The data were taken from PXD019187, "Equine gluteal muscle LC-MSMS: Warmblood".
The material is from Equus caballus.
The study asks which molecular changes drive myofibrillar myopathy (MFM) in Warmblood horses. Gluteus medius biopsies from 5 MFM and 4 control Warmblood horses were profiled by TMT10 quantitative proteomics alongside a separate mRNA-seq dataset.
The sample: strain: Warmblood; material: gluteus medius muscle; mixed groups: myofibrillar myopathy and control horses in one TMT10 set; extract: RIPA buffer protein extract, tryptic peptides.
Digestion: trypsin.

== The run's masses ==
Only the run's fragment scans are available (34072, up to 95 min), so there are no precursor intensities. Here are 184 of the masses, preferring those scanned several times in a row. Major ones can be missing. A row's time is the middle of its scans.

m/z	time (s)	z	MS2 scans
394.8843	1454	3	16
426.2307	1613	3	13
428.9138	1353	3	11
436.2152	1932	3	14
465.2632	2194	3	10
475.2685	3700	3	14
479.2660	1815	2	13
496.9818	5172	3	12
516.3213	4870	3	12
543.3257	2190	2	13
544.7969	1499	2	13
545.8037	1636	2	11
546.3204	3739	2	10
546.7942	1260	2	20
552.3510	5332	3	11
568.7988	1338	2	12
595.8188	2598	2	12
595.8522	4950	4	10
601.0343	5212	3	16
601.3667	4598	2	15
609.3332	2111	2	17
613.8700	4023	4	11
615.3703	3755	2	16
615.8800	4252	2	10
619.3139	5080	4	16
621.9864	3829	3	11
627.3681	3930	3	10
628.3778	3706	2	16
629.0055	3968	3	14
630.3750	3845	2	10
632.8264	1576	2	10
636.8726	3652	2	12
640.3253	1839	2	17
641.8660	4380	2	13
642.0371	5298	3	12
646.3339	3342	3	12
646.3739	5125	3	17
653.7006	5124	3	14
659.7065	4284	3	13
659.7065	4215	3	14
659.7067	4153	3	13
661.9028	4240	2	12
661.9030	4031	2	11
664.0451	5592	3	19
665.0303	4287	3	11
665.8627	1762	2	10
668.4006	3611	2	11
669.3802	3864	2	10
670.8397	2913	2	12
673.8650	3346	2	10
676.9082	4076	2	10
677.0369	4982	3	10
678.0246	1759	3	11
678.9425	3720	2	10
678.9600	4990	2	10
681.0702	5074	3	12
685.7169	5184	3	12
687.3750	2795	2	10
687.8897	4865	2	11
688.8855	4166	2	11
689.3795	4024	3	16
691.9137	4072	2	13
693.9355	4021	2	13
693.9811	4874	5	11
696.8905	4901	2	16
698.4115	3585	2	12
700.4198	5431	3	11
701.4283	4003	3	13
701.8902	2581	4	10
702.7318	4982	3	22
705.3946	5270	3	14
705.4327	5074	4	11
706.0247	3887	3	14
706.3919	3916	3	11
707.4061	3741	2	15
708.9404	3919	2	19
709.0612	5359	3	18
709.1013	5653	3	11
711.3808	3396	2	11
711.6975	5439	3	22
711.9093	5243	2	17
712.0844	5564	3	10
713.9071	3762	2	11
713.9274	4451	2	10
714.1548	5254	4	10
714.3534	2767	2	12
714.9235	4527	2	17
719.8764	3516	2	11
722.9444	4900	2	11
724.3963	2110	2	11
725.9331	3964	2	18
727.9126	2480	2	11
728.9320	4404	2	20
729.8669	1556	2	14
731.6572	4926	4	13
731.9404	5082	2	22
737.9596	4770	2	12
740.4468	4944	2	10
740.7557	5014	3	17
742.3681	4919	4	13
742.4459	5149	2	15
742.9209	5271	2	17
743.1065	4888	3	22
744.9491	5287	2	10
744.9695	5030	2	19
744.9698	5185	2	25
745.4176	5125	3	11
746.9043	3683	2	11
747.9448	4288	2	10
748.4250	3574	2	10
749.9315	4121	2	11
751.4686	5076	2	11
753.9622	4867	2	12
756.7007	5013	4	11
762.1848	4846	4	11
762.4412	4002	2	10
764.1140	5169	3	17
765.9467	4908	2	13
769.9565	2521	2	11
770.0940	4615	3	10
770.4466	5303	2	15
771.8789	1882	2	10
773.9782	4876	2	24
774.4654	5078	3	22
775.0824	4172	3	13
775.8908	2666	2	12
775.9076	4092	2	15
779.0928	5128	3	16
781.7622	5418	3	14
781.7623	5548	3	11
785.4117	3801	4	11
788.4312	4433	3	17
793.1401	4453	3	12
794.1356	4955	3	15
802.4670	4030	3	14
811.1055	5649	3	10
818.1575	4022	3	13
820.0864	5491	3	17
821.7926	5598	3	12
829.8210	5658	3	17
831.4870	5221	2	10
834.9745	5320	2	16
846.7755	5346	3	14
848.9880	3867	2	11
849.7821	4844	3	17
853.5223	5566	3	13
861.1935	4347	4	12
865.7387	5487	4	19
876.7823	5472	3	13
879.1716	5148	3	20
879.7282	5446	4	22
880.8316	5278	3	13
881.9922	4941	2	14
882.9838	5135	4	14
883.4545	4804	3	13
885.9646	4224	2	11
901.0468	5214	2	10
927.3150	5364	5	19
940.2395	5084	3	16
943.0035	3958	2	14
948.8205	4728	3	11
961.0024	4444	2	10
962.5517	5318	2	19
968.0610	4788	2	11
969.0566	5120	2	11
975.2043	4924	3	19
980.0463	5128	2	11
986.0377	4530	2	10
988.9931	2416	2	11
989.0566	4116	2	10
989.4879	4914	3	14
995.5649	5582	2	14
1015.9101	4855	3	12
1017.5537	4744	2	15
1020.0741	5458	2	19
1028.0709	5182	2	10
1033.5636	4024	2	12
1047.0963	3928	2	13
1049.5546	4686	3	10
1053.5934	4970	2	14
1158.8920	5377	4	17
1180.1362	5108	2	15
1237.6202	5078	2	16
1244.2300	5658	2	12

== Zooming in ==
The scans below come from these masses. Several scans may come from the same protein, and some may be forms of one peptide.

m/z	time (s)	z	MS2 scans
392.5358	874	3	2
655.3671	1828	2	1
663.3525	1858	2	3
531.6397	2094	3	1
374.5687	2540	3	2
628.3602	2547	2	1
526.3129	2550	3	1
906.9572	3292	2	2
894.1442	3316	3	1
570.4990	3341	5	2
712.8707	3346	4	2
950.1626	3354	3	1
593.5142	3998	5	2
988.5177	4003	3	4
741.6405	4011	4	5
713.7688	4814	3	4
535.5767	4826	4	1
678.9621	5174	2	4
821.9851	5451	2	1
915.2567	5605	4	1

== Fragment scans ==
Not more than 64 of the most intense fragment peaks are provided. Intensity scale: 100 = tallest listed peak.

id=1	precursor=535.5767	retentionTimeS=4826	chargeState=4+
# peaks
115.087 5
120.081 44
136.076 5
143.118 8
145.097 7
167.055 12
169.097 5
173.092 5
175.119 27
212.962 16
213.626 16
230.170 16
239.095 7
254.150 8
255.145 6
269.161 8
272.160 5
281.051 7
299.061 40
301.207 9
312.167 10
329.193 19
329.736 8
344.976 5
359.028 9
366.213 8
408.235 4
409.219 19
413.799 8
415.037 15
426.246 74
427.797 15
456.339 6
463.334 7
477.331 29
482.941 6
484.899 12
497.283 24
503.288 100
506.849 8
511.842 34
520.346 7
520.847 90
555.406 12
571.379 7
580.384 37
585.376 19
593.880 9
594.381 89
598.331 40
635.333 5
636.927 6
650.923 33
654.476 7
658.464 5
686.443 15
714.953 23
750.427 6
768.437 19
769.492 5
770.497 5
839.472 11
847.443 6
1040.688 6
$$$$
Fragment ions: immonium F = 120.081; int. TA-CO = 145.097; int. AP = 169.097; int. TA = 173.092; y1 = 175.119; y4++ = 213.626; tag ion = 230.170; int. GLT-H2O = 254.150; int. GLT = 272.160; b1 = 301.207; y3-NH3 = 312.167; y3 = 329.193; b2++ = 329.736; y4-H2O = 408.235; y4-NH3 = 409.219; y4 = 426.246; b4++ = 427.797; b5++ = 477.331; y5 = 497.283; b6-H2O++ = 511.842; b6++ = 520.847; b7-H2O++ = 585.376; b7++ = 594.381; y6 = 598.331; b8++ = 650.923; b2 = 658.464; b9++ = 686.443; b10++ = 714.953; y8-H2O = 750.427; y8 = 768.437; y9 = 839.472; b6 = 1040.688
Top hit: [+229.1629]-AK[+229.1629]PVVSFIAGLTAPPGR
How sure: confident, 99%
Protein: Mitochondrial succinyl-CoA ligase (GDP-forming) subunit alpha-like protein (K9K3M7)

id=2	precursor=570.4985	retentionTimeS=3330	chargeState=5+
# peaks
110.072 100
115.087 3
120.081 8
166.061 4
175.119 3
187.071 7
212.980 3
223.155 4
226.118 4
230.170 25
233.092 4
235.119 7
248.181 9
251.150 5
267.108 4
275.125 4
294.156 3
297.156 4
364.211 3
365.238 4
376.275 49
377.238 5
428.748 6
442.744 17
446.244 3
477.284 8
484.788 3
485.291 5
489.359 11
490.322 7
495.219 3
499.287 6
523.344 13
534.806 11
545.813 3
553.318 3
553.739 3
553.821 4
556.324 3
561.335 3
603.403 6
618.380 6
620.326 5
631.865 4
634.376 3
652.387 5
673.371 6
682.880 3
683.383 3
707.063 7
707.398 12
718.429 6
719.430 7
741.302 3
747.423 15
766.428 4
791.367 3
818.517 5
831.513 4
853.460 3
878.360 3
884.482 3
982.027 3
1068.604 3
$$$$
Fragment ions: immonium H = 110.072; immonium F = 120.081; int. HL-CO = 223.155; int. PQ = 226.118; tag ion = 230.170; int. HL = 251.150; int. EH = 267.108; int. APQ = 297.156; y1 = 376.275; b1 = 377.238; b5++ = 442.744; b2 = 490.322; int. HEID = 495.219; b6++ = 499.287; y2 = 523.344; b7++ = 534.806; b3 = 618.380; b14+++ = 620.326; y3-H2O = 634.376; y3 = 652.387; b10++ = 682.880; b10++ 13C = 683.383; a4 = 719.430; b4 = 747.423; y4 = 766.428; y5 = 853.460; b5 = 884.482; b7 = 1068.604
Top hit: [+229.1629]-FLQEHLAPQAHEIDHSNEFK[+229.1629]
How sure: confident, 99%
Protein: Isovaleryl-CoA dehydrogenase, mitochondrial (IVD, A0A5F5PP93)

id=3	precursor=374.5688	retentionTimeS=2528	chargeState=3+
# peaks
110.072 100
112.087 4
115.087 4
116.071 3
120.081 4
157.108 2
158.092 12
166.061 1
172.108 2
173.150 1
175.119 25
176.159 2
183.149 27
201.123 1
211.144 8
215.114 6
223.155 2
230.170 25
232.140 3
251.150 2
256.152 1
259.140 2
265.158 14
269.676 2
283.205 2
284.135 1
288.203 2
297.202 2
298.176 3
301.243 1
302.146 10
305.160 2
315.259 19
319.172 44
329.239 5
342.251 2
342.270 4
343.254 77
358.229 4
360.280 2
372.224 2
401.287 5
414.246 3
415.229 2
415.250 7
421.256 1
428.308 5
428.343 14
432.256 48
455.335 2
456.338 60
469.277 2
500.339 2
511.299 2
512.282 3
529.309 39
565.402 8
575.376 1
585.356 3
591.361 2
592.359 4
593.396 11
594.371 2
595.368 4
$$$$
Fragment ions: immonium H = 110.072; immonium R-NH3 = 112.087; y1-H2O = 157.108; y1-NH3 = 158.092; y1 = 175.119; int. PL-CO = 183.149; int. LS = 201.123; int. PL = 211.144; y2-NH3 = 215.114; int. IH-CO = 223.155; tag ion = 230.170; y2 = 232.140; int. IH = 251.150; y5-H2O++ = 256.152; y5++ = 265.158; b3++ = 297.202; int. PLS = 298.176; y3-NH3 = 302.146; a1 = 315.259; y3 = 319.172; b1 = 343.254; y4-H2O = 414.246; y4-NH3 = 415.229; a2 = 428.343; y4 = 432.256; b2 = 456.338; y5-H2O = 511.299; y5-NH3 = 512.282; y5 = 529.309; a3 = 565.402; b3 = 593.396
Top hit: [+229.1629]-LIHPLSGR
How sure: confident, 99%
Protein: Adenylate kinase 2, mitochondrial (AK2, F6XJN4)

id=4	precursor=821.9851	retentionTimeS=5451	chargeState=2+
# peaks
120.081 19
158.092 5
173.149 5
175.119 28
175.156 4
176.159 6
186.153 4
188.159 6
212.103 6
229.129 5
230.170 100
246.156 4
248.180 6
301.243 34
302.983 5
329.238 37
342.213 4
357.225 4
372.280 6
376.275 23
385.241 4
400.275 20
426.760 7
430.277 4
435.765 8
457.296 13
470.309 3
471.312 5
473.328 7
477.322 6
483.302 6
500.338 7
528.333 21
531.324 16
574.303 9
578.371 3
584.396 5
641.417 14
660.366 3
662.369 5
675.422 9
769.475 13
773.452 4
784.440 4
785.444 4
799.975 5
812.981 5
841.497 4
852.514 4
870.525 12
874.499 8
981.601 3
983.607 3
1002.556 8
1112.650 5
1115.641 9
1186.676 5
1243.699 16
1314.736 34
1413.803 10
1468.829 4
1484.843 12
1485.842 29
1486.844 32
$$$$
Fragment ions: y1-NH3 = 158.092; y1 = 175.119; y2-NH3 = 229.129; tag ion = 230.170; y2 = 246.156; a1 = 301.243; b1 = 329.238; y3-NH3 = 342.213; a2 = 372.280; b2 = 400.275; y4 = 430.277; b3 = 457.296; a4 = 500.338; b4 = 528.333; y5 = 531.324; b5 = 641.417; y6 = 660.366; b6 = 769.475; y7 = 773.452; parent-H2O++ = 812.981; b7-H2O = 852.514; b7 = 870.525; y8 = 874.499; b8 = 983.607; y9 = 1002.556; b9 = 1112.650; y10 = 1115.641; y11 = 1186.676; y12 = 1243.699; y13 = 1314.736
Top hit: [+229.1629]-VAGALQTIETALAR
How sure: confident, 99%
Protein: FAD synthase (FLAD1, A0A9L0TAM0)

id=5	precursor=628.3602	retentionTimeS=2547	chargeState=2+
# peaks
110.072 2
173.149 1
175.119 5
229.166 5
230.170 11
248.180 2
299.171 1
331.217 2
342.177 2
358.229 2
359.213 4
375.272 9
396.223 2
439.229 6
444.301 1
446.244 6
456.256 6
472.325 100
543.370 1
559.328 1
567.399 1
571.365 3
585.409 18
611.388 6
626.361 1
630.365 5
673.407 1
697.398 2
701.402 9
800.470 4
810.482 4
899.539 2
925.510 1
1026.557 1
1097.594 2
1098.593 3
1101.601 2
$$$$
Fragment ions: y1 = 175.119; tag ion = 230.170; b1 = 331.217; y3-NH3 = 342.177; y4-NH3 = 439.229; b2 = 446.244; y4 = 456.256; b3 = 559.328; y6 = 626.361; b4 = 630.365; a5 = 673.407; y7 = 697.398; b5 = 701.402; b6 = 800.470; y8 = 810.482; y9 = 925.510
Top hit: [+229.1629]-TDLAAVPPSR
How sure: confident, 99%
Protein: Isovaleryl-CoA dehydrogenase, mitochondrial (IVD, A0A5F5PP93)

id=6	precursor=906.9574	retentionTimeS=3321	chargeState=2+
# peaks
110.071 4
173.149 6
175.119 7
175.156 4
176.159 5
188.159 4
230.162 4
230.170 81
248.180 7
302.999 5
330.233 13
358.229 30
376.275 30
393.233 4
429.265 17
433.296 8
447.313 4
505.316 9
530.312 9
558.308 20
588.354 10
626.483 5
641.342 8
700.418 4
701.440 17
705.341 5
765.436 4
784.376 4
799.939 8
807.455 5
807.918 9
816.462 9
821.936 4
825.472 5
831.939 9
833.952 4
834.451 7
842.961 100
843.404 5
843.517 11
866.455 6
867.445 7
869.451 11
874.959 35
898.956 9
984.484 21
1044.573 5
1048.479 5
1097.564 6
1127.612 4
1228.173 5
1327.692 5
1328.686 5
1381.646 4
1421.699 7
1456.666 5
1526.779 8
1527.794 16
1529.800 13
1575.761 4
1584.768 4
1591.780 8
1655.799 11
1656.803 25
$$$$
Fragment ions: tag ion = 230.170; a1 = 330.233; b1 = 358.229; y1 = 376.275; b2 = 429.265; y2 = 505.316; a3 = 530.312; b3 = 558.308; y3-CH4SO = 588.354; b4-CH4SO = 641.342; y4-CH4SO = 701.440; b4 = 705.341; y4 = 765.436; y5-CH4SO = 816.462; b6-CH4SO = 869.451; parent-CH4SO++ = 874.959; b7-CH4SO = 984.484; y7-CH4SO = 1044.573; b7 = 1048.479; b8-CH4SO = 1097.564
Top hit: [+229.1629]-QAEM[+15.9949]LDDLM[+15.9949]EK[+229.1629]
How sure: confident, 99%
Protein: Adenylate kinase 2, mitochondrial (AK2, F6XJN4)

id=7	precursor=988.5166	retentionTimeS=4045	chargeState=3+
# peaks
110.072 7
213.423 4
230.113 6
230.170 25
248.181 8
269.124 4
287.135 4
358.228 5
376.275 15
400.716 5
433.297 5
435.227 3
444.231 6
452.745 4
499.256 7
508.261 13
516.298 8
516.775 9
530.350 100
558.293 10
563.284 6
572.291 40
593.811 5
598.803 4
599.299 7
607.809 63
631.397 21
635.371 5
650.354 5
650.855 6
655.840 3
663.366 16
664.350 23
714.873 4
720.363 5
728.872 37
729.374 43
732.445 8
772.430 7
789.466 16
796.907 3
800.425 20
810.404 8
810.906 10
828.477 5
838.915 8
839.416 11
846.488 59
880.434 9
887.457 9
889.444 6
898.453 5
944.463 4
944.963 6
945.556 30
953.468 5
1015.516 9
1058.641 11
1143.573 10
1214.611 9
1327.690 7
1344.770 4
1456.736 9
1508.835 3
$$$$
Fragment ions: immonium H = 110.072; int. TQ = 230.113; tag ion = 230.170; int. GTQ-H2O = 269.124; int. GTQ = 287.135; b1 = 358.228; y1 = 376.275; b5++ = 400.716; y2 = 433.297; b6-H2O++ = 435.227; b6++ = 444.231; b7-H2O++ = 499.256; b7++ = 508.261; b3 = 516.298; y3 = 530.350; b8-H2O++ = 563.284; b8++ = 572.291; b9-H2O++ = 598.803; b9-NH3++ = 599.299; b9++ = 607.809; y4 = 631.397; y11-H2O++ = 635.371; b10-NH3++ = 655.840; b4 = 663.366; b10++ = 664.350; b11-NH3++ = 720.363; b11++ = 728.872; b11++ 13C = 729.374; y5 = 732.445; a5 = 772.430; y6 = 789.466; b5 = 800.425; b12++ = 810.404; b12++ 13C = 810.906; y7-H2O = 828.477; b13++ = 838.915; b13++ 13C = 839.416; y7 = 846.488; b14-H2O++ = 880.434; b6 = 887.457; b14++ = 889.444; b15-H2O++ = 944.463; b15-NH3++ = 944.963; y8 = 945.556; b15++ = 953.468; b7 = 1015.516; y9 = 1058.641; b8 = 1143.573; b9 = 1214.611; b10 = 1327.690; y12 = 1344.770; b11 = 1456.736
Top hit: [+229.1629]-QGTFHSQQALEYGTQLVGGTTPGK[+229.1629]
How sure: confident, 99%
Protein: Mitochondrial succinyl-CoA ligase (GDP-forming) subunit alpha-like protein (K9K3M7)

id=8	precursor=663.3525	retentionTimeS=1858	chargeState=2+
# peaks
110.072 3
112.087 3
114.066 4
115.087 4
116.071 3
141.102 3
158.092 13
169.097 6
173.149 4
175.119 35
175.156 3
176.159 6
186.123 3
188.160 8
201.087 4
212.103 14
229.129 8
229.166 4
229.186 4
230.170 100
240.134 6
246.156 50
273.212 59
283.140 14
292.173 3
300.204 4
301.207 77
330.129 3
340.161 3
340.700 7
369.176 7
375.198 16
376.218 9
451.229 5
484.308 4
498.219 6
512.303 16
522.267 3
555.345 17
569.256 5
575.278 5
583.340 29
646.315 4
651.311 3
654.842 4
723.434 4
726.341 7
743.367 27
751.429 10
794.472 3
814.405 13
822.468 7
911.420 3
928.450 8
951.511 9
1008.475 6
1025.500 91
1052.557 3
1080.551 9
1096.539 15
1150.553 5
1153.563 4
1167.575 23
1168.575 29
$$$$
Fragment ions: immonium R-NH3 = 112.087; int. AP-CO = 141.102; y1-NH3 = 158.092; int. AP = 169.097; y1 = 175.119; int. AE = 201.087; int. PN = 212.103; y2-NH3 = 229.129; tag ion = 230.170; int. APA = 240.134; y2 = 246.156; a1 = 273.212; int. PNA = 283.140; b1 = 301.207; int. AEE = 330.129; int. PAAE = 369.176; y3 = 375.198; int. PNAPA = 451.229; a3 = 484.308; int. PAAEE = 498.219; b3 = 512.303; int. PNAPAA = 522.267; a4 = 555.345; int. PAAEEA = 569.256; y5 = 575.278; b4 = 583.340; y6 = 646.315; parent-NH3++ = 654.842; a6 = 723.434; y7-NH3 = 726.341; y7 = 743.367; b6 = 751.429; a7 = 794.472; y8 = 814.405; b7 = 822.468; y9-NH3 = 911.420; y9 = 928.450; b8 = 951.511; y10-NH3 = 1008.475; y10 = 1025.500; a9 = 1052.557; b9 = 1080.551
Top hit: [+229.1629]-APNAPAAEEAR
How sure: confident, 99%
Protein: Adenylate kinase 2, mitochondrial (AK2, F6XJN4)

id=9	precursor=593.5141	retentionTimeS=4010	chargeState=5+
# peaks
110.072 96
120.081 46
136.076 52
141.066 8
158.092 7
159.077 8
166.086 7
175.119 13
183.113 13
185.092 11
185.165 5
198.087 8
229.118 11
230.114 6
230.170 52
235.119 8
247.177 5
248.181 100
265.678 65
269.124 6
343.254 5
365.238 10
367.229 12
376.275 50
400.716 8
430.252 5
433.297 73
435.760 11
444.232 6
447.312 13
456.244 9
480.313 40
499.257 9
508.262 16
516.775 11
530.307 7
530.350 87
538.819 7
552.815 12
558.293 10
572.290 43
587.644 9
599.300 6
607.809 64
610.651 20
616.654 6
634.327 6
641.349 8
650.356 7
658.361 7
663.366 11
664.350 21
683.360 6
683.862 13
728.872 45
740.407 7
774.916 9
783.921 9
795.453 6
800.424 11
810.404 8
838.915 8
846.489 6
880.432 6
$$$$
Same neutral mass as scan 7, at another charge. Shared peaks include scan 7's b10++, b11++, b12++, b13++, y1, y2, y3 and y7.
Fragment ions: immonium H = 110.072; immonium F = 120.081; immonium Y = 136.076; int. GT-H2O = 141.066; int. GT = 159.077; int. TQ = 230.114; tag ion = 230.170; y3++ = 265.678; y1 = 376.275; b5++ = 400.716; y2 = 433.297; b6++ = 444.232; b7-H2O++ = 499.257; b7++ = 508.262; y3 = 530.350; b8++ = 572.290; b9-NH3++ = 599.300; b9++ = 607.809; b4 = 663.366; b10++ = 664.350; b11++ = 728.872; b5 = 800.424; b12++ = 810.404; b13++ = 838.915; y7 = 846.489; b14-H2O++ = 880.432
Top hit: [+229.1629]-QGTFHSQQALEYGTQLVGGTTPGK[+229.1629]
How sure: confident, 99%
Protein: Mitochondrial succinyl-CoA ligase (GDP-forming) subunit alpha-like protein (K9K3M7)

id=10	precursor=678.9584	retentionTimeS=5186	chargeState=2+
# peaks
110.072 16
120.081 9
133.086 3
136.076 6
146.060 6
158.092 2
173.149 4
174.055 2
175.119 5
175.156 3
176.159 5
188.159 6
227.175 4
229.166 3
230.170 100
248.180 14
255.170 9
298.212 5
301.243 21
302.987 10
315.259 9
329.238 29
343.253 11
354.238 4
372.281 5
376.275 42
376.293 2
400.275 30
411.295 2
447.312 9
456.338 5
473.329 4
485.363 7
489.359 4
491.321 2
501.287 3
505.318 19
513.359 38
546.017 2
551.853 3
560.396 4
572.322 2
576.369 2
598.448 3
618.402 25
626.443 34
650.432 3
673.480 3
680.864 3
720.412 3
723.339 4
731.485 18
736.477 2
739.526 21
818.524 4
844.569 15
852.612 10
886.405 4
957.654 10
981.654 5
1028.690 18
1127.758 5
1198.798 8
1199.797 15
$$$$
Fragment ions: int. LL = 227.175; tag ion = 230.170; int. ALL = 298.212; a1 = 301.243; b1 = 329.238; a2 = 372.281; y1 = 376.275; b2 = 400.275; int. ALLL = 411.295; a3 = 485.363; y2 = 505.318; b3 = 513.359; a4 = 598.448; y3 = 618.402; b4 = 626.443; y4 = 731.485; b5 = 739.526; y5 = 844.569; b6 = 852.612; y6 = 957.654; b7 = 981.654; y7 = 1028.690
Top hit: [+229.1629]-VALLLLEK[+229.1629]
How sure: confident, 99%
Protein: Ankyrin 2 (ANK2, F6SQP2)

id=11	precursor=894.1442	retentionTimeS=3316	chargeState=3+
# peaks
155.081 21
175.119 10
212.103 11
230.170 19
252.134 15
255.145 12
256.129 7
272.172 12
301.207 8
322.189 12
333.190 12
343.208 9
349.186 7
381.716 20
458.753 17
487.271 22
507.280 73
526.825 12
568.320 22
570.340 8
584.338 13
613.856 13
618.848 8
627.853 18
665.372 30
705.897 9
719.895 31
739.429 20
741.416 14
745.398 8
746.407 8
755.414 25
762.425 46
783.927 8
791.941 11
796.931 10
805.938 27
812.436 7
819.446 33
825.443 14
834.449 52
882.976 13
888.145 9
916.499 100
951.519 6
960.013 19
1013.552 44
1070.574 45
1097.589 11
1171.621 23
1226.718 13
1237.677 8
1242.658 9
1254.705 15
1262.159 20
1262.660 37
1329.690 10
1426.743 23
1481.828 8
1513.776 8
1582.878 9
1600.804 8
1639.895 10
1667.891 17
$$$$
Fragment ions: int. GP = 155.081; y1 = 175.119; int. PN = 212.103; tag ion = 230.170; int. GPP = 252.134; y2-NH3 = 255.145; int. PSA = 256.129; y2 = 272.172; b1 = 301.207; b4++ = 322.189; y7++ = 333.190; y3 = 343.208; int. PPGP = 349.186; y8++ = 381.716; y10++ = 458.753; b3 = 487.271; y11++ = 507.280; y6 = 568.320; b9++ = 584.338; b10-H2O++ = 618.848; b10++ = 627.853; y7 = 665.372; b12++ = 719.895; b5-NH3 = 739.429; y8-NH3 = 745.398; b13-H2O++ = 746.407; b13++ = 755.414; y8 = 762.425; b14-H2O++ = 796.931; b14++ = 805.938; y9 = 819.446; b15-H2O++ = 825.443; b15++ = 834.449; b16++ = 882.976; parent-H2O+++ = 888.145; y10 = 916.499; b18++ = 960.013; y11 = 1013.552; y12 = 1070.574; y23++ = 1097.589; y13 = 1171.621; b10-NH3 = 1237.677; y14 = 1242.658; b10 = 1254.705; y15 = 1329.690; y16 = 1426.743; y17 = 1513.776; y18 = 1600.804; a15 = 1639.895; b15 = 1667.891
Top hit: [+229.1629]-AADRLPNLSSPSATGPPGPPPGAAPR
How sure: confident, 99%
Protein: Target of myb1 membrane trafficking protein (TOM1, F6SCH8)

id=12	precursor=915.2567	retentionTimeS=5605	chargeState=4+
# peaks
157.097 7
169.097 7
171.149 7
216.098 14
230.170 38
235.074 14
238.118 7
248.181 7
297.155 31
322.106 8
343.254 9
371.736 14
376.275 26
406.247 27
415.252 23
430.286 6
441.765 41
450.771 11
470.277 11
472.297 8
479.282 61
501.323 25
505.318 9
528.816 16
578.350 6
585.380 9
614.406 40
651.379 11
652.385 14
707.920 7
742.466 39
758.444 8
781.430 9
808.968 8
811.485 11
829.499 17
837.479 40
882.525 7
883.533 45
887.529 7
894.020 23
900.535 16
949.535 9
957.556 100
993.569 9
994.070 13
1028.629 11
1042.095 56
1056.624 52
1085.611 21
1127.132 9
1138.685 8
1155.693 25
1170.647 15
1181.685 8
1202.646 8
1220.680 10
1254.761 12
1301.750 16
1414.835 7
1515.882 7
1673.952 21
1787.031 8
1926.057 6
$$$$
Fragment ions: int. GV = 157.097; int. PA = 169.097; int. QS = 216.098; tag ion = 230.170; int. SM[+15.9949] = 235.074; int. PAQ = 297.155; int. SM[+15.9949]S = 322.106; b1 = 343.254; y1 = 376.275; b2 = 430.286; b3 = 501.323; y2 = 505.318; b4 = 614.406; y6++ = 651.379; y3 = 652.385; y7++ = 707.920; b5 = 742.466; y8++ = 758.444; y4 = 781.430; y9++ = 808.968; b6-H2O = 811.485; b6 = 829.499; y10++ = 837.479; b7-H2O = 882.525; y11++ = 894.020; b7 = 900.535; y12-NH3++ = 949.535; b8 = 957.556; y13++ = 993.569; y13++ 13C = 994.070; a9 = 1028.629; y14++ = 1042.095; b9 = 1056.624; y15++ = 1085.611; y5 = 1138.685; b10 = 1155.693; y17-CH4SO++ = 1170.647; y17++ = 1202.646; b11 = 1254.761; y6 = 1301.750; y7 = 1414.835; y8 = 1515.882; y10 = 1673.952; y11 = 1787.031
Top hit: [+229.1629]-ISALQSAGVVVSM[+15.9949]SPAQLGTTIYK[+229.1629]EFEK[+229.1629]
How sure: confident, 99%
Protein: Mitochondrial succinyl-CoA ligase (GDP-forming) subunit alpha-like protein (K9K3M7)

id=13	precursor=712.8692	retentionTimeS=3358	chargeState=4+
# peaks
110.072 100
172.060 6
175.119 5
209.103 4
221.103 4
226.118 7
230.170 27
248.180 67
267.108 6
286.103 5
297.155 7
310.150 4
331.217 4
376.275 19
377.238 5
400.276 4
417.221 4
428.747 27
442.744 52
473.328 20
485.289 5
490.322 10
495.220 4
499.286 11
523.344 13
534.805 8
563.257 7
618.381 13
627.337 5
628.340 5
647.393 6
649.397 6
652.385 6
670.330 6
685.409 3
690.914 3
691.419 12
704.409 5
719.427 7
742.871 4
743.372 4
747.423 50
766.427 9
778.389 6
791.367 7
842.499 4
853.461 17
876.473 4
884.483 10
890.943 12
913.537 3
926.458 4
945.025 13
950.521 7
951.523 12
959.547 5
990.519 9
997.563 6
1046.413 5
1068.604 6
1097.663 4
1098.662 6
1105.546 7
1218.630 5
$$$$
Same neutral mass as scan 2, at another charge and at about the same time. Shared peaks include scan 2's b6++, b7, b7++, y1, y2, y3, y4 and y5.
Fragment ions: immonium H = 110.072; int. AH = 209.103; int. PQ = 226.118; tag ion = 230.170; int. EH = 267.108; int. APQ = 297.155; y1 = 376.275; b1 = 377.238; b5++ = 442.744; b2 = 490.322; int. HEID = 495.220; b6++ = 499.286; y2 = 523.344; b7++ = 534.805; int. PQAHE = 563.257; b3 = 618.381; y3 = 652.385; a4 = 719.427; y10++ = 742.871; y10++ 13C = 743.372; b4 = 747.423; y4 = 766.427; y11++ = 778.389; y5 = 853.461; b5 = 884.483; y13++ = 890.943; y14++ = 926.458; y6 = 990.519; b6 = 997.563; b7 = 1068.604; y7 = 1105.546; y8 = 1218.630
Top hit: [+229.1629]-FLQEHLAPQAHEIDHSNEFK[+229.1629]
How sure: confident, 99%
Protein: Isovaleryl-CoA dehydrogenase, mitochondrial (IVD, A0A5F5PP93)

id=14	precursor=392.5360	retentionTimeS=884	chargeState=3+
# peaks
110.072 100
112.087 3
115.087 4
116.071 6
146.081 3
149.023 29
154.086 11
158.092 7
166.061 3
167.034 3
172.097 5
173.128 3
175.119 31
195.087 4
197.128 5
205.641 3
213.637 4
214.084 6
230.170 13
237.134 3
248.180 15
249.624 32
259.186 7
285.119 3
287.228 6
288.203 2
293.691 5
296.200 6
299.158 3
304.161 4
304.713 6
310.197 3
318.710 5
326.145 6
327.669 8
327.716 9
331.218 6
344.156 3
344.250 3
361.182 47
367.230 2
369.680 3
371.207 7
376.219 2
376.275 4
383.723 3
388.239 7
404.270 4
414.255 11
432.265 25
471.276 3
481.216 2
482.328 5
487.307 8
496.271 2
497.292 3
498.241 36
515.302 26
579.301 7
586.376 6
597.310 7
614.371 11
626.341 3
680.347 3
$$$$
Fragment ions: immonium H = 110.072; immonium R-NH3 = 112.087; y1-NH3 = 158.092; y1 = 175.119; int. HG = 195.087; tag ion = 230.170; int. VH = 237.134; y4++ = 249.624; y5++ = 299.158; y2 = 304.161; b1 = 331.218; y3-NH3 = 344.156; y3 = 361.182; parent-CH4SO+++ = 371.207; a2 = 404.270; b2-H2O = 414.255; b2 = 432.265; y4-NH3 = 481.216; y4 = 498.241; b3-CH4SO = 515.302; b3 = 579.301; y5 = 597.310; b4-CH4SO = 614.371; y6-CH4SO = 680.347
Top hit: [+229.1629]-TTM[+15.9949]VHGER
How sure: confident, 99%
Protein: Ankyrin 2 (ANK2, F6SQP2)

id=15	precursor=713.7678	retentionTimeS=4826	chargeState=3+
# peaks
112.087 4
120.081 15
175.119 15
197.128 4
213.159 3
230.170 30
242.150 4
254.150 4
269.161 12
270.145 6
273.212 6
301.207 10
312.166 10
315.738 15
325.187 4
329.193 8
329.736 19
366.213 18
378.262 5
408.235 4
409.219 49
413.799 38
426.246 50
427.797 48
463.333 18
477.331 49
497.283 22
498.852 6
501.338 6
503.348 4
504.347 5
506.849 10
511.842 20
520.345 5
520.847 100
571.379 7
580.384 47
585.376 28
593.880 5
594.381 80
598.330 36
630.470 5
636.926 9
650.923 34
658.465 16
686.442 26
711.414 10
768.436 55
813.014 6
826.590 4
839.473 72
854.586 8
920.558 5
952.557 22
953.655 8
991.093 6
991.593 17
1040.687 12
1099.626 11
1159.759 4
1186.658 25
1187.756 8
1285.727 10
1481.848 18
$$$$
Same neutral mass as scan 1, in a different charge state and at about the same time. Shared peaks include scan 1's b9++, y1, y3, y4, y5, y6, y8 and y9.
Fragment ions: immonium R-NH3 = 112.087; immonium F = 120.081; y1 = 175.119; int. PV = 197.128; tag ion = 230.170; int. IAG = 242.150; int. TAP = 270.145; a1 = 273.212; b1 = 301.207; y3-NH3 = 312.166; y3 = 329.193; b2++ = 329.736; b3++ = 378.262; y4-H2O = 408.235; y4-NH3 = 409.219; y4 = 426.246; b4++ = 427.797; b5++ = 477.331; y5 = 497.283; b6-H2O++ = 511.842; b6++ = 520.847; b7-H2O++ = 585.376; b7++ = 594.381; y6 = 598.330; a2 = 630.470; b8++ = 650.923; b2 = 658.465; b9++ = 686.442; y7 = 711.414; y8 = 768.436; b12-H2O++ = 813.014; a4 = 826.590; y9 = 839.473; b4 = 854.586; y10 = 952.557; b5 = 953.655; b6 = 1040.687; y11 = 1099.626; a7 = 1159.759; y12 = 1186.658; b7 = 1187.756; y13 = 1285.727; y15 = 1481.848
Top hit: [+229.1629]-AK[+229.1629]PVVSFIAGLTAPPGR
How sure: confident, 99%
Protein: Mitochondrial succinyl-CoA ligase (GDP-forming) subunit alpha-like protein (K9K3M7)

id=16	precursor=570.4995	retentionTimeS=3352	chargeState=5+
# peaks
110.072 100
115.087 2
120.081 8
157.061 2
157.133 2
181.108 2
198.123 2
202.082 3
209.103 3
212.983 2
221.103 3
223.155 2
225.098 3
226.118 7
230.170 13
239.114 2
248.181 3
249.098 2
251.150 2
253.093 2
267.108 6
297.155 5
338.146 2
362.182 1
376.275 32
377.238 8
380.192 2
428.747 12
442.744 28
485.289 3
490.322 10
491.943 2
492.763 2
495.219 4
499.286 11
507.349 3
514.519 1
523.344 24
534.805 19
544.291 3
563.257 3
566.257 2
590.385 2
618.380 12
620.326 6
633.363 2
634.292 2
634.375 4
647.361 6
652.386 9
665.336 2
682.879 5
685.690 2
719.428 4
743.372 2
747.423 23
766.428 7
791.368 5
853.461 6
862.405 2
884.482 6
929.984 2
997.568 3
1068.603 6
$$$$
The same precursor as scan 2 and at about the same time. Shared peaks include that scan's b7++, b10++, b14+++, y1, y2, y3, y4 and y5.
Fragment ions: immonium H = 110.072; immonium F = 120.081; int. AH-CO = 181.108; int. PQ-CO = 198.123; int. SN = 202.082; int. AH = 209.103; int. HL-CO = 223.155; int. HS = 225.098; int. PQ = 226.118; tag ion = 230.170; int. EH-CO = 239.114; int. EH-H2O = 249.098; int. HL = 251.150; int. DH = 253.093; int. EH = 267.108; int. APQ = 297.155; int. AHE = 338.146; int. EHL-H2O = 362.182; y1 = 376.275; b1 = 377.238; int. EHL = 380.192; b5++ = 442.744; b2 = 490.322; int. HEID = 495.219; b6++ = 499.286; y2 = 523.344; b7++ = 534.805; b12+++ = 544.291; int. PQAHE = 563.257; a3 = 590.385; b3 = 618.380; b14+++ = 620.326; y3-H2O = 634.375; b9++ = 647.361; y3 = 652.386; y9-H2O++ = 665.336; b10++ = 682.879; a4 = 719.428; b4 = 747.423; y4 = 766.428; y5 = 853.461; b5 = 884.482; b14++ = 929.984; b6 = 997.568; b7 = 1068.603
Top hit: [+229.1629]-FLQEHLAPQAHEIDHSNEFK[+229.1629]
How sure: confident, 99%
Protein: Isovaleryl-CoA dehydrogenase, mitochondrial (IVD, A0A5F5PP93)

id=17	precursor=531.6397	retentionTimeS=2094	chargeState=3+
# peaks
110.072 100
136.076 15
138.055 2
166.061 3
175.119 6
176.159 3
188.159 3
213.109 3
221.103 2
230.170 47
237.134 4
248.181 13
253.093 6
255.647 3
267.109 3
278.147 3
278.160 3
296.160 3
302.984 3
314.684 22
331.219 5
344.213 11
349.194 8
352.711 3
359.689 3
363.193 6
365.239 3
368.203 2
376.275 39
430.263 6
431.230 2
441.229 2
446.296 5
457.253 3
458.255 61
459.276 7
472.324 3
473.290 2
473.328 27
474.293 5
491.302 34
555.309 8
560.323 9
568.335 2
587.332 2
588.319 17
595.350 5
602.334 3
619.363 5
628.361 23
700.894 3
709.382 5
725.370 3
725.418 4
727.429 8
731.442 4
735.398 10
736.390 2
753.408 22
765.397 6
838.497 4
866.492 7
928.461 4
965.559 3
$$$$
Fragment ions: immonium H = 110.072; tag ion = 230.170; int. VH = 237.134; int. HD = 253.093; int. PPT-H2O = 278.147; int. PPT = 296.160; y3++ = 314.684; b1 = 344.213; y1 = 376.275; a2 = 430.263; b2-NH3 = 441.229; b2 = 458.255; y2-H2O = 473.290; y2 = 491.302; b3 = 555.309; y8++ = 568.335; y3 = 628.361; a5 = 725.418; y4 = 727.429; b5-H2O = 735.398; b5 = 753.408; a6 = 838.497; b6 = 866.492; b7 = 965.559
Top hit: [+229.1629]-NNPPTIVHDK[+229.1629]
How sure: confident, 99%
Protein: Target of myb1 membrane trafficking protein (TOM1, F6SCH8)

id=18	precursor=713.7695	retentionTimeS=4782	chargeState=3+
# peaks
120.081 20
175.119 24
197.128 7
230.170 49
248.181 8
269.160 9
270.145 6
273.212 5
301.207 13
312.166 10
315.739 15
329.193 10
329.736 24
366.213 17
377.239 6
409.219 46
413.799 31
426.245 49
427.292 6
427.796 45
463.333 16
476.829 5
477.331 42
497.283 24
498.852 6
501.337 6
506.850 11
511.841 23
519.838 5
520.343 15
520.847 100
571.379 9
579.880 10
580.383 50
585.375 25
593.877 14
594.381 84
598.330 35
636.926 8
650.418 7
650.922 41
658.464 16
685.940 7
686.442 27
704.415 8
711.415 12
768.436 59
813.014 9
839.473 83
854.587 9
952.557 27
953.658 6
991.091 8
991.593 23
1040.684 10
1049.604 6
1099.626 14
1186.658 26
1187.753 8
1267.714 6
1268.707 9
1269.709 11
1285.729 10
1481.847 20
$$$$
The same precursor as scan 15. Recurring here: scan 15's y7, y8, y9, y10, y11, y12, y13 and y15.
Fragment ions: immonium F = 120.081; y1 = 175.119; int. PV = 197.128; tag ion = 230.170; int. TAP = 270.145; a1 = 273.212; b1 = 301.207; y3-NH3 = 312.166; y3 = 329.193; b2++ = 329.736; y4-NH3 = 409.219; y4 = 426.245; b4++ = 427.796; b5++ = 477.331; y5 = 497.283; b6-H2O++ = 511.841; b6++ = 520.847; b7-H2O++ = 585.375; b7++ = 594.381; y6 = 598.330; b8++ = 650.922; b2 = 658.464; b9++ = 686.442; y7 = 711.415; y8 = 768.436; b12-H2O++ = 813.014; y9 = 839.473; b4 = 854.587; y10 = 952.557; b5 = 953.658; b6 = 1040.684; y11 = 1099.626; y12 = 1186.658; b7 = 1187.753; y13-H2O = 1267.714; y13-NH3 = 1268.707; y13-NH3 13C = 1269.709; y13 = 1285.729; y15 = 1481.847
Top hit: [+229.1629]-AK[+229.1629]PVVSFIAGLTAPPGR
How sure: confident, 99%
Protein: Mitochondrial succinyl-CoA ligase (GDP-forming) subunit alpha-like protein (K9K3M7)

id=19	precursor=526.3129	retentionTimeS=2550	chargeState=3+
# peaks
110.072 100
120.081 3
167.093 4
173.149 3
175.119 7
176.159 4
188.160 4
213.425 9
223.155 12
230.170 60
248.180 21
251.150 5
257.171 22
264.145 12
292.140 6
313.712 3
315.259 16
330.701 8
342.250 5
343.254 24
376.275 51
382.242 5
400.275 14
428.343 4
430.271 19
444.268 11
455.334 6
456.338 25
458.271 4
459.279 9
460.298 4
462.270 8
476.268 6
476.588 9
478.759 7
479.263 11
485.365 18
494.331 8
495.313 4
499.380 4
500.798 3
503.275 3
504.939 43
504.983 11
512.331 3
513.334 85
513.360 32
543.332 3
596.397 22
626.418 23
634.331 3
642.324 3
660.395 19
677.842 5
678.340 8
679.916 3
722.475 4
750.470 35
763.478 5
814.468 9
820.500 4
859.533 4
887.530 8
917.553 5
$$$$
Fragment ions: immonium H = 110.072; int. HI-CO = 223.155; tag ion = 230.170; int. HI = 251.150; y2++ = 257.171; int. PGH = 292.140; y3++ = 313.712; a1 = 315.259; b1 = 343.254; y1 = 376.275; y4++ = 382.242; b2 = 400.275; y6++ = 459.279; b7++ = 476.268; a3 = 485.365; parent-CH4SO+++ = 504.983; y2 = 513.334; b3 = 513.360; b4-CH4SO = 596.397; y3 = 626.418; b4 = 660.395; b6-CH4SO = 750.470; y4 = 763.478; b6 = 814.468; y5 = 820.500; b7-CH4SO = 887.530; y6 = 917.553
Top hit: [+229.1629]-IGIM[+15.9949]PGHIHK[+229.1629]
How sure: confident, 99%
Protein: Mitochondrial succinyl-CoA ligase (GDP-forming) subunit alpha-like protein (K9K3M7)

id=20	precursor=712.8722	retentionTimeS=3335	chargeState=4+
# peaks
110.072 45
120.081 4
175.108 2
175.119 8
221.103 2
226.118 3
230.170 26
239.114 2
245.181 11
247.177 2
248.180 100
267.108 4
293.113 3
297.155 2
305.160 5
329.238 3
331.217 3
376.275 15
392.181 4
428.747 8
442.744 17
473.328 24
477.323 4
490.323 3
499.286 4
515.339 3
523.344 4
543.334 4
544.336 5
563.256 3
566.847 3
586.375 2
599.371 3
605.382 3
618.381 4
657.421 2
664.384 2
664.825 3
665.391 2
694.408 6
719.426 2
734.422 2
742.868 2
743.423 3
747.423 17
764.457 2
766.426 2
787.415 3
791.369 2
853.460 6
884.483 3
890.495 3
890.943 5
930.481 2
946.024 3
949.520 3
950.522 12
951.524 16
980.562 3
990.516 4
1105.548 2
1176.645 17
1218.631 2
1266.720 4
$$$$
The same neutral mass as scan 16, at another charge and at about the same time. Shared peaks include scan 16's b4, b5, b5++, b6++, y1, y2, y4 and y5.
Fragment ions: immonium H = 110.072; immonium F = 120.081; tag ion = 230.170; int. APQ = 297.155; y1 = 376.275; b5++ = 442.744; b2 = 490.323; b6++ = 499.286; y2 = 523.344; int. PQAHE = 563.256; b3 = 618.381; a4 = 719.426; y10++ = 742.868; b4 = 747.423; y4 = 766.426; y5 = 853.460; b5 = 884.483; y13++ = 890.943; y6 = 990.516; y7 = 1105.548; y8 = 1218.631
Top hit: [+229.1629]-FLQEHLAPQAHEIDHSNEFK[+229.1629]
How sure: confident, 99%
Protein: Isovaleryl-CoA dehydrogenase, mitochondrial (IVD, A0A5F5PP93)

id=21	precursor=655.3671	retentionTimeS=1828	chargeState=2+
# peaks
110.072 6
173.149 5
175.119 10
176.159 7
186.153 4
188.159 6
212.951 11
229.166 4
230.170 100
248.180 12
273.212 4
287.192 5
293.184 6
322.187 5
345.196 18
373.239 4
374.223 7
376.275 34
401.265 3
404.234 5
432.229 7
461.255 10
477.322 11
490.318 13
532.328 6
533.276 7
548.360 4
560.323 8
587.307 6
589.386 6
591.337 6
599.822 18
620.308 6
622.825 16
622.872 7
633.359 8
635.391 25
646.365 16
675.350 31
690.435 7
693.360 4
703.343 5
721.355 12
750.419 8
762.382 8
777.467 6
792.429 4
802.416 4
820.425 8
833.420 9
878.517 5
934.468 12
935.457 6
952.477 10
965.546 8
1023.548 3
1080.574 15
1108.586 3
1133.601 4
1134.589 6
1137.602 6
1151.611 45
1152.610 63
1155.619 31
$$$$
Fragment ions: tag ion = 230.170; b1 = 287.192; b2 = 374.223; y1 = 376.275; b3 = 461.255; y2 = 477.322; a4 = 532.328; y3 = 548.360; b4 = 560.323; y4 = 635.391; parent-H2O++ = 646.365; b5 = 675.350; y5 = 750.419; b6 = 762.382; b7 = 833.420; b8 = 934.468; y8 = 1023.548
Top hit: [+229.1629]-GSSVDSATK[+229.1629]
How sure: confident, 99%
Protein: Ankyrin 2 (ANK2, F6SQP2)

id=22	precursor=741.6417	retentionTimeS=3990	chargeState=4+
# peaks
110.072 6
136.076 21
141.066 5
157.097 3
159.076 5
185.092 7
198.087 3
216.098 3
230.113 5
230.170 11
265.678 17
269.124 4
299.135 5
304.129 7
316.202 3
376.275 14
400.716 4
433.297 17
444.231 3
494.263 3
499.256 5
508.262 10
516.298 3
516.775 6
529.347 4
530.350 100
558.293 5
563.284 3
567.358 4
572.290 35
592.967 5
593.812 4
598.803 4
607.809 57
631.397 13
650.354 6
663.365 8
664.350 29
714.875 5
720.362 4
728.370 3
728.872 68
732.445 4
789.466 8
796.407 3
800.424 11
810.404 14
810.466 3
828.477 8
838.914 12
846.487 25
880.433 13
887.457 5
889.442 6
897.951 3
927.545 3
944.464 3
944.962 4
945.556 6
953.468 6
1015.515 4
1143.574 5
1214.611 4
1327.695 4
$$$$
The same neutral mass as scan 9, at another charge and at about the same time. Recurring here: scan 9's b11++, b12++, b13++, y1, y2, y3, y3++ and y7.
Fragment ions: immonium H = 110.072; immonium Y = 136.076; int. GT-H2O = 141.066; int. VG = 157.097; int. GT = 159.076; int. SQ-H2O = 198.087; int. SQ = 216.098; int. TQ = 230.113; tag ion = 230.170; y3++ = 265.678; y4++ = 316.202; y1 = 376.275; b5++ = 400.716; y2 = 433.297; b6++ = 444.231; b7-H2O++ = 499.256; b7++ = 508.262; b3 = 516.298; y3 = 530.350; b8-H2O++ = 563.284; b8++ = 572.290; b9-H2O++ = 598.803; b9++ = 607.809; y4 = 631.397; b4 = 663.365; b10++ = 664.350; b11-NH3++ = 720.362; b11++ = 728.872; y5 = 732.445; y6 = 789.466; b5 = 800.424; b12++ = 810.404; y7-H2O = 828.477; b13++ = 838.914; y7 = 846.487; b14-H2O++ = 880.433; b6 = 887.457; b14++ = 889.442; y8-H2O = 927.545; b15-H2O++ = 944.464; b15-NH3++ = 944.962; y8 = 945.556; b15++ = 953.468; b7 = 1015.515; b8 = 1143.574; b9 = 1214.611; b10 = 1327.695
Top hit: [+229.1629]-QGTFHSQQALEYGTQLVGGTTPGK[+229.1629]
How sure: confident, 98%
Protein: Mitochondrial succinyl-CoA ligase (GDP-forming) subunit alpha-like protein (K9K3M7)

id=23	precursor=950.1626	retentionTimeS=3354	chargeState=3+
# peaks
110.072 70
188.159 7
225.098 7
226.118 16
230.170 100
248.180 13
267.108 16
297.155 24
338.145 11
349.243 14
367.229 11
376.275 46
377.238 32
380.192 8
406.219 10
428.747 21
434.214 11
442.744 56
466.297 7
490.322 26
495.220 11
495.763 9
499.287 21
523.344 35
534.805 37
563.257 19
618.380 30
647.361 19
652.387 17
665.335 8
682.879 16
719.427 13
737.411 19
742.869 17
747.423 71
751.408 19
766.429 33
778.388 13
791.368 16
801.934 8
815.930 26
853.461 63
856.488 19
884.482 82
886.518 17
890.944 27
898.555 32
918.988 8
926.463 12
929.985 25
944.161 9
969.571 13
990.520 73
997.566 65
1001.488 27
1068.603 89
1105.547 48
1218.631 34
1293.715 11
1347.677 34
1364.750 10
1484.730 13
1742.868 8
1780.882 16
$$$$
Same neutral mass as scan 16, at another charge and at about the same time. Recurring here: scan 16's b9++, b10++, b14++, y1, y2, y3, y4 and y5.
Fragment ions: immonium H = 110.072; int. HS = 225.098; int. PQ = 226.118; tag ion = 230.170; int. EH = 267.108; int. APQ = 297.155; int. AHE = 338.145; a1 = 349.243; y1 = 376.275; b1 = 377.238; int. EHL = 380.192; int. PQAH = 434.214; b5++ = 442.744; b2 = 490.322; int. HEID = 495.220; y6++ = 495.763; b6++ = 499.287; y2 = 523.344; b7++ = 534.805; int. PQAHE = 563.257; b3 = 618.380; b9++ = 647.361; y3 = 652.387; y9-H2O++ = 665.335; b10++ = 682.879; a4 = 719.427; y10++ = 742.869; b4 = 747.423; b11++ = 751.408; y4 = 766.429; y11++ = 778.388; b12++ = 815.930; y5 = 853.461; a5 = 856.488; b5 = 884.482; y13++ = 890.944; y14++ = 926.463; b14++ = 929.985; parent-H2O+++ = 944.161; a6 = 969.571; y6 = 990.520; b6 = 997.566; b7 = 1068.603; y7 = 1105.547; y8 = 1218.631; b9 = 1293.715; y9 = 1347.677; b10 = 1364.750; y10 = 1484.730; y13 = 1780.882
Top hit: [+229.1629]-FLQEHLAPQAHEIDHSNEFK[+229.1629]
How sure: confident, 99%
Protein: Isovaleryl-CoA dehydrogenase, mitochondrial (IVD, A0A5F5PP93)

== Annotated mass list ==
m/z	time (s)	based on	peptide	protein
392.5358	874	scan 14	[+229.1629]-TTM[+15.9949]VHGER	ANK2
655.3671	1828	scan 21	[+229.1629]-GSSVDSATK[+229.1629]	ANK2
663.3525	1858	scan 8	[+229.1629]-APNAPAAEEAR	AK2
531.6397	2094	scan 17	[+229.1629]-NNPPTIVHDK[+229.1629]	TOM1
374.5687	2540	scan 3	[+229.1629]-LIHPLSGR	AK2
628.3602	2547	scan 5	[+229.1629]-TDLAAVPPSR	IVD
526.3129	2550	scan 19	[+229.1629]-IGIM[+15.9949]PGHIHK[+229.1629]	Mitochondrial succinyl-CoA ligase (GDP-forming) subunit alpha-like protein (K9K3M7)
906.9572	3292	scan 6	[+229.1629]-QAEM[+15.9949]LDDLM[+15.9949]EK[+229.1629]	AK2
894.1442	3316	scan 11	[+229.1629]-AADRLPNLSSPSATGPPGPPPGAAPR	TOM1
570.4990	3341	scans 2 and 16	[+229.1629]-FLQEHLAPQAHEIDHSNEFK[+229.1629]	IVD
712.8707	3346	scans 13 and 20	[+229.1629]-FLQEHLAPQAHEIDHSNEFK[+229.1629]	IVD
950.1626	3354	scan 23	[+229.1629]-FLQEHLAPQAHEIDHSNEFK[+229.1629]	IVD
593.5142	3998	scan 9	[+229.1629]-QGTFHSQQALEYGTQLVGGTTPGK[+229.1629]	Mitochondrial succinyl-CoA ligase (GDP-forming) subunit alpha-like protein (K9K3M7)
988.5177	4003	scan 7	[+229.1629]-QGTFHSQQALEYGTQLVGGTTPGK[+229.1629]	Mitochondrial succinyl-CoA ligase (GDP-forming) subunit alpha-like protein (K9K3M7)
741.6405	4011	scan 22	[+229.1629]-QGTFHSQQALEYGTQLVGGTTPGK[+229.1629]	Mitochondrial succinyl-CoA ligase (GDP-forming) subunit alpha-like protein (K9K3M7)
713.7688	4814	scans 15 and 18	[+229.1629]-AK[+229.1629]PVVSFIAGLTAPPGR	Mitochondrial succinyl-CoA ligase (GDP-forming) subunit alpha-like protein (K9K3M7)
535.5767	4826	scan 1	[+229.1629]-AK[+229.1629]PVVSFIAGLTAPPGR	Mitochondrial succinyl-CoA ligase (GDP-forming) subunit alpha-like protein (K9K3M7)
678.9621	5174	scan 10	[+229.1629]-VALLLLEK[+229.1629]	ANK2
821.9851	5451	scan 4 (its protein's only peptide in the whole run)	[+229.1629]-VAGALQTIETALAR	FLAD1 (rests on one peptide)
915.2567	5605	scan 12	[+229.1629]-ISALQSAGVVVSM[+15.9949]SPAQLGTTIYK[+229.1629]EFEK[+229.1629]	Mitochondrial succinyl-CoA ligase (GDP-forming) subunit alpha-like protein (K9K3M7)

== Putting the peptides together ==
- Scans 1, 7, 9, 12, 15, 18, 19 and 22: 4 peptides of Mitochondrial succinyl-CoA ligase (GDP-forming) subunit alpha-like protein (K9K3M7). These scans cover residues 27-50, 143-152, 239-255 and 275-302 of its 306 residues.
- Scans 2, 5, 13, 16, 20 and 23: 2 peptides of Isovaleryl-CoA dehydrogenase, mitochondrial (IVD, A0A5F5PP93). These scans cover residues 59-78 and 214-223 of its 486 residues.
- Scans 3, 6 and 8: 3 peptides of Adenylate kinase 2, mitochondrial (AK2, F6XJN4). These scans cover residues 2-12, 109-119 and 145-152 of its 273 residues.
- Scans 10, 14 and 21: 3 peptides of Ankyrin 2 (ANK2, F6SQP2). These scans cover residues 87-95, 611-618 and 3985-3992 of its 4019 residues.
- Scans 11 and 17: 2 peptides of Target of myb1 membrane trafficking protein (TOM1, F6SCH8). These scans cover residues 139-148 and 485-510 of its 524 residues.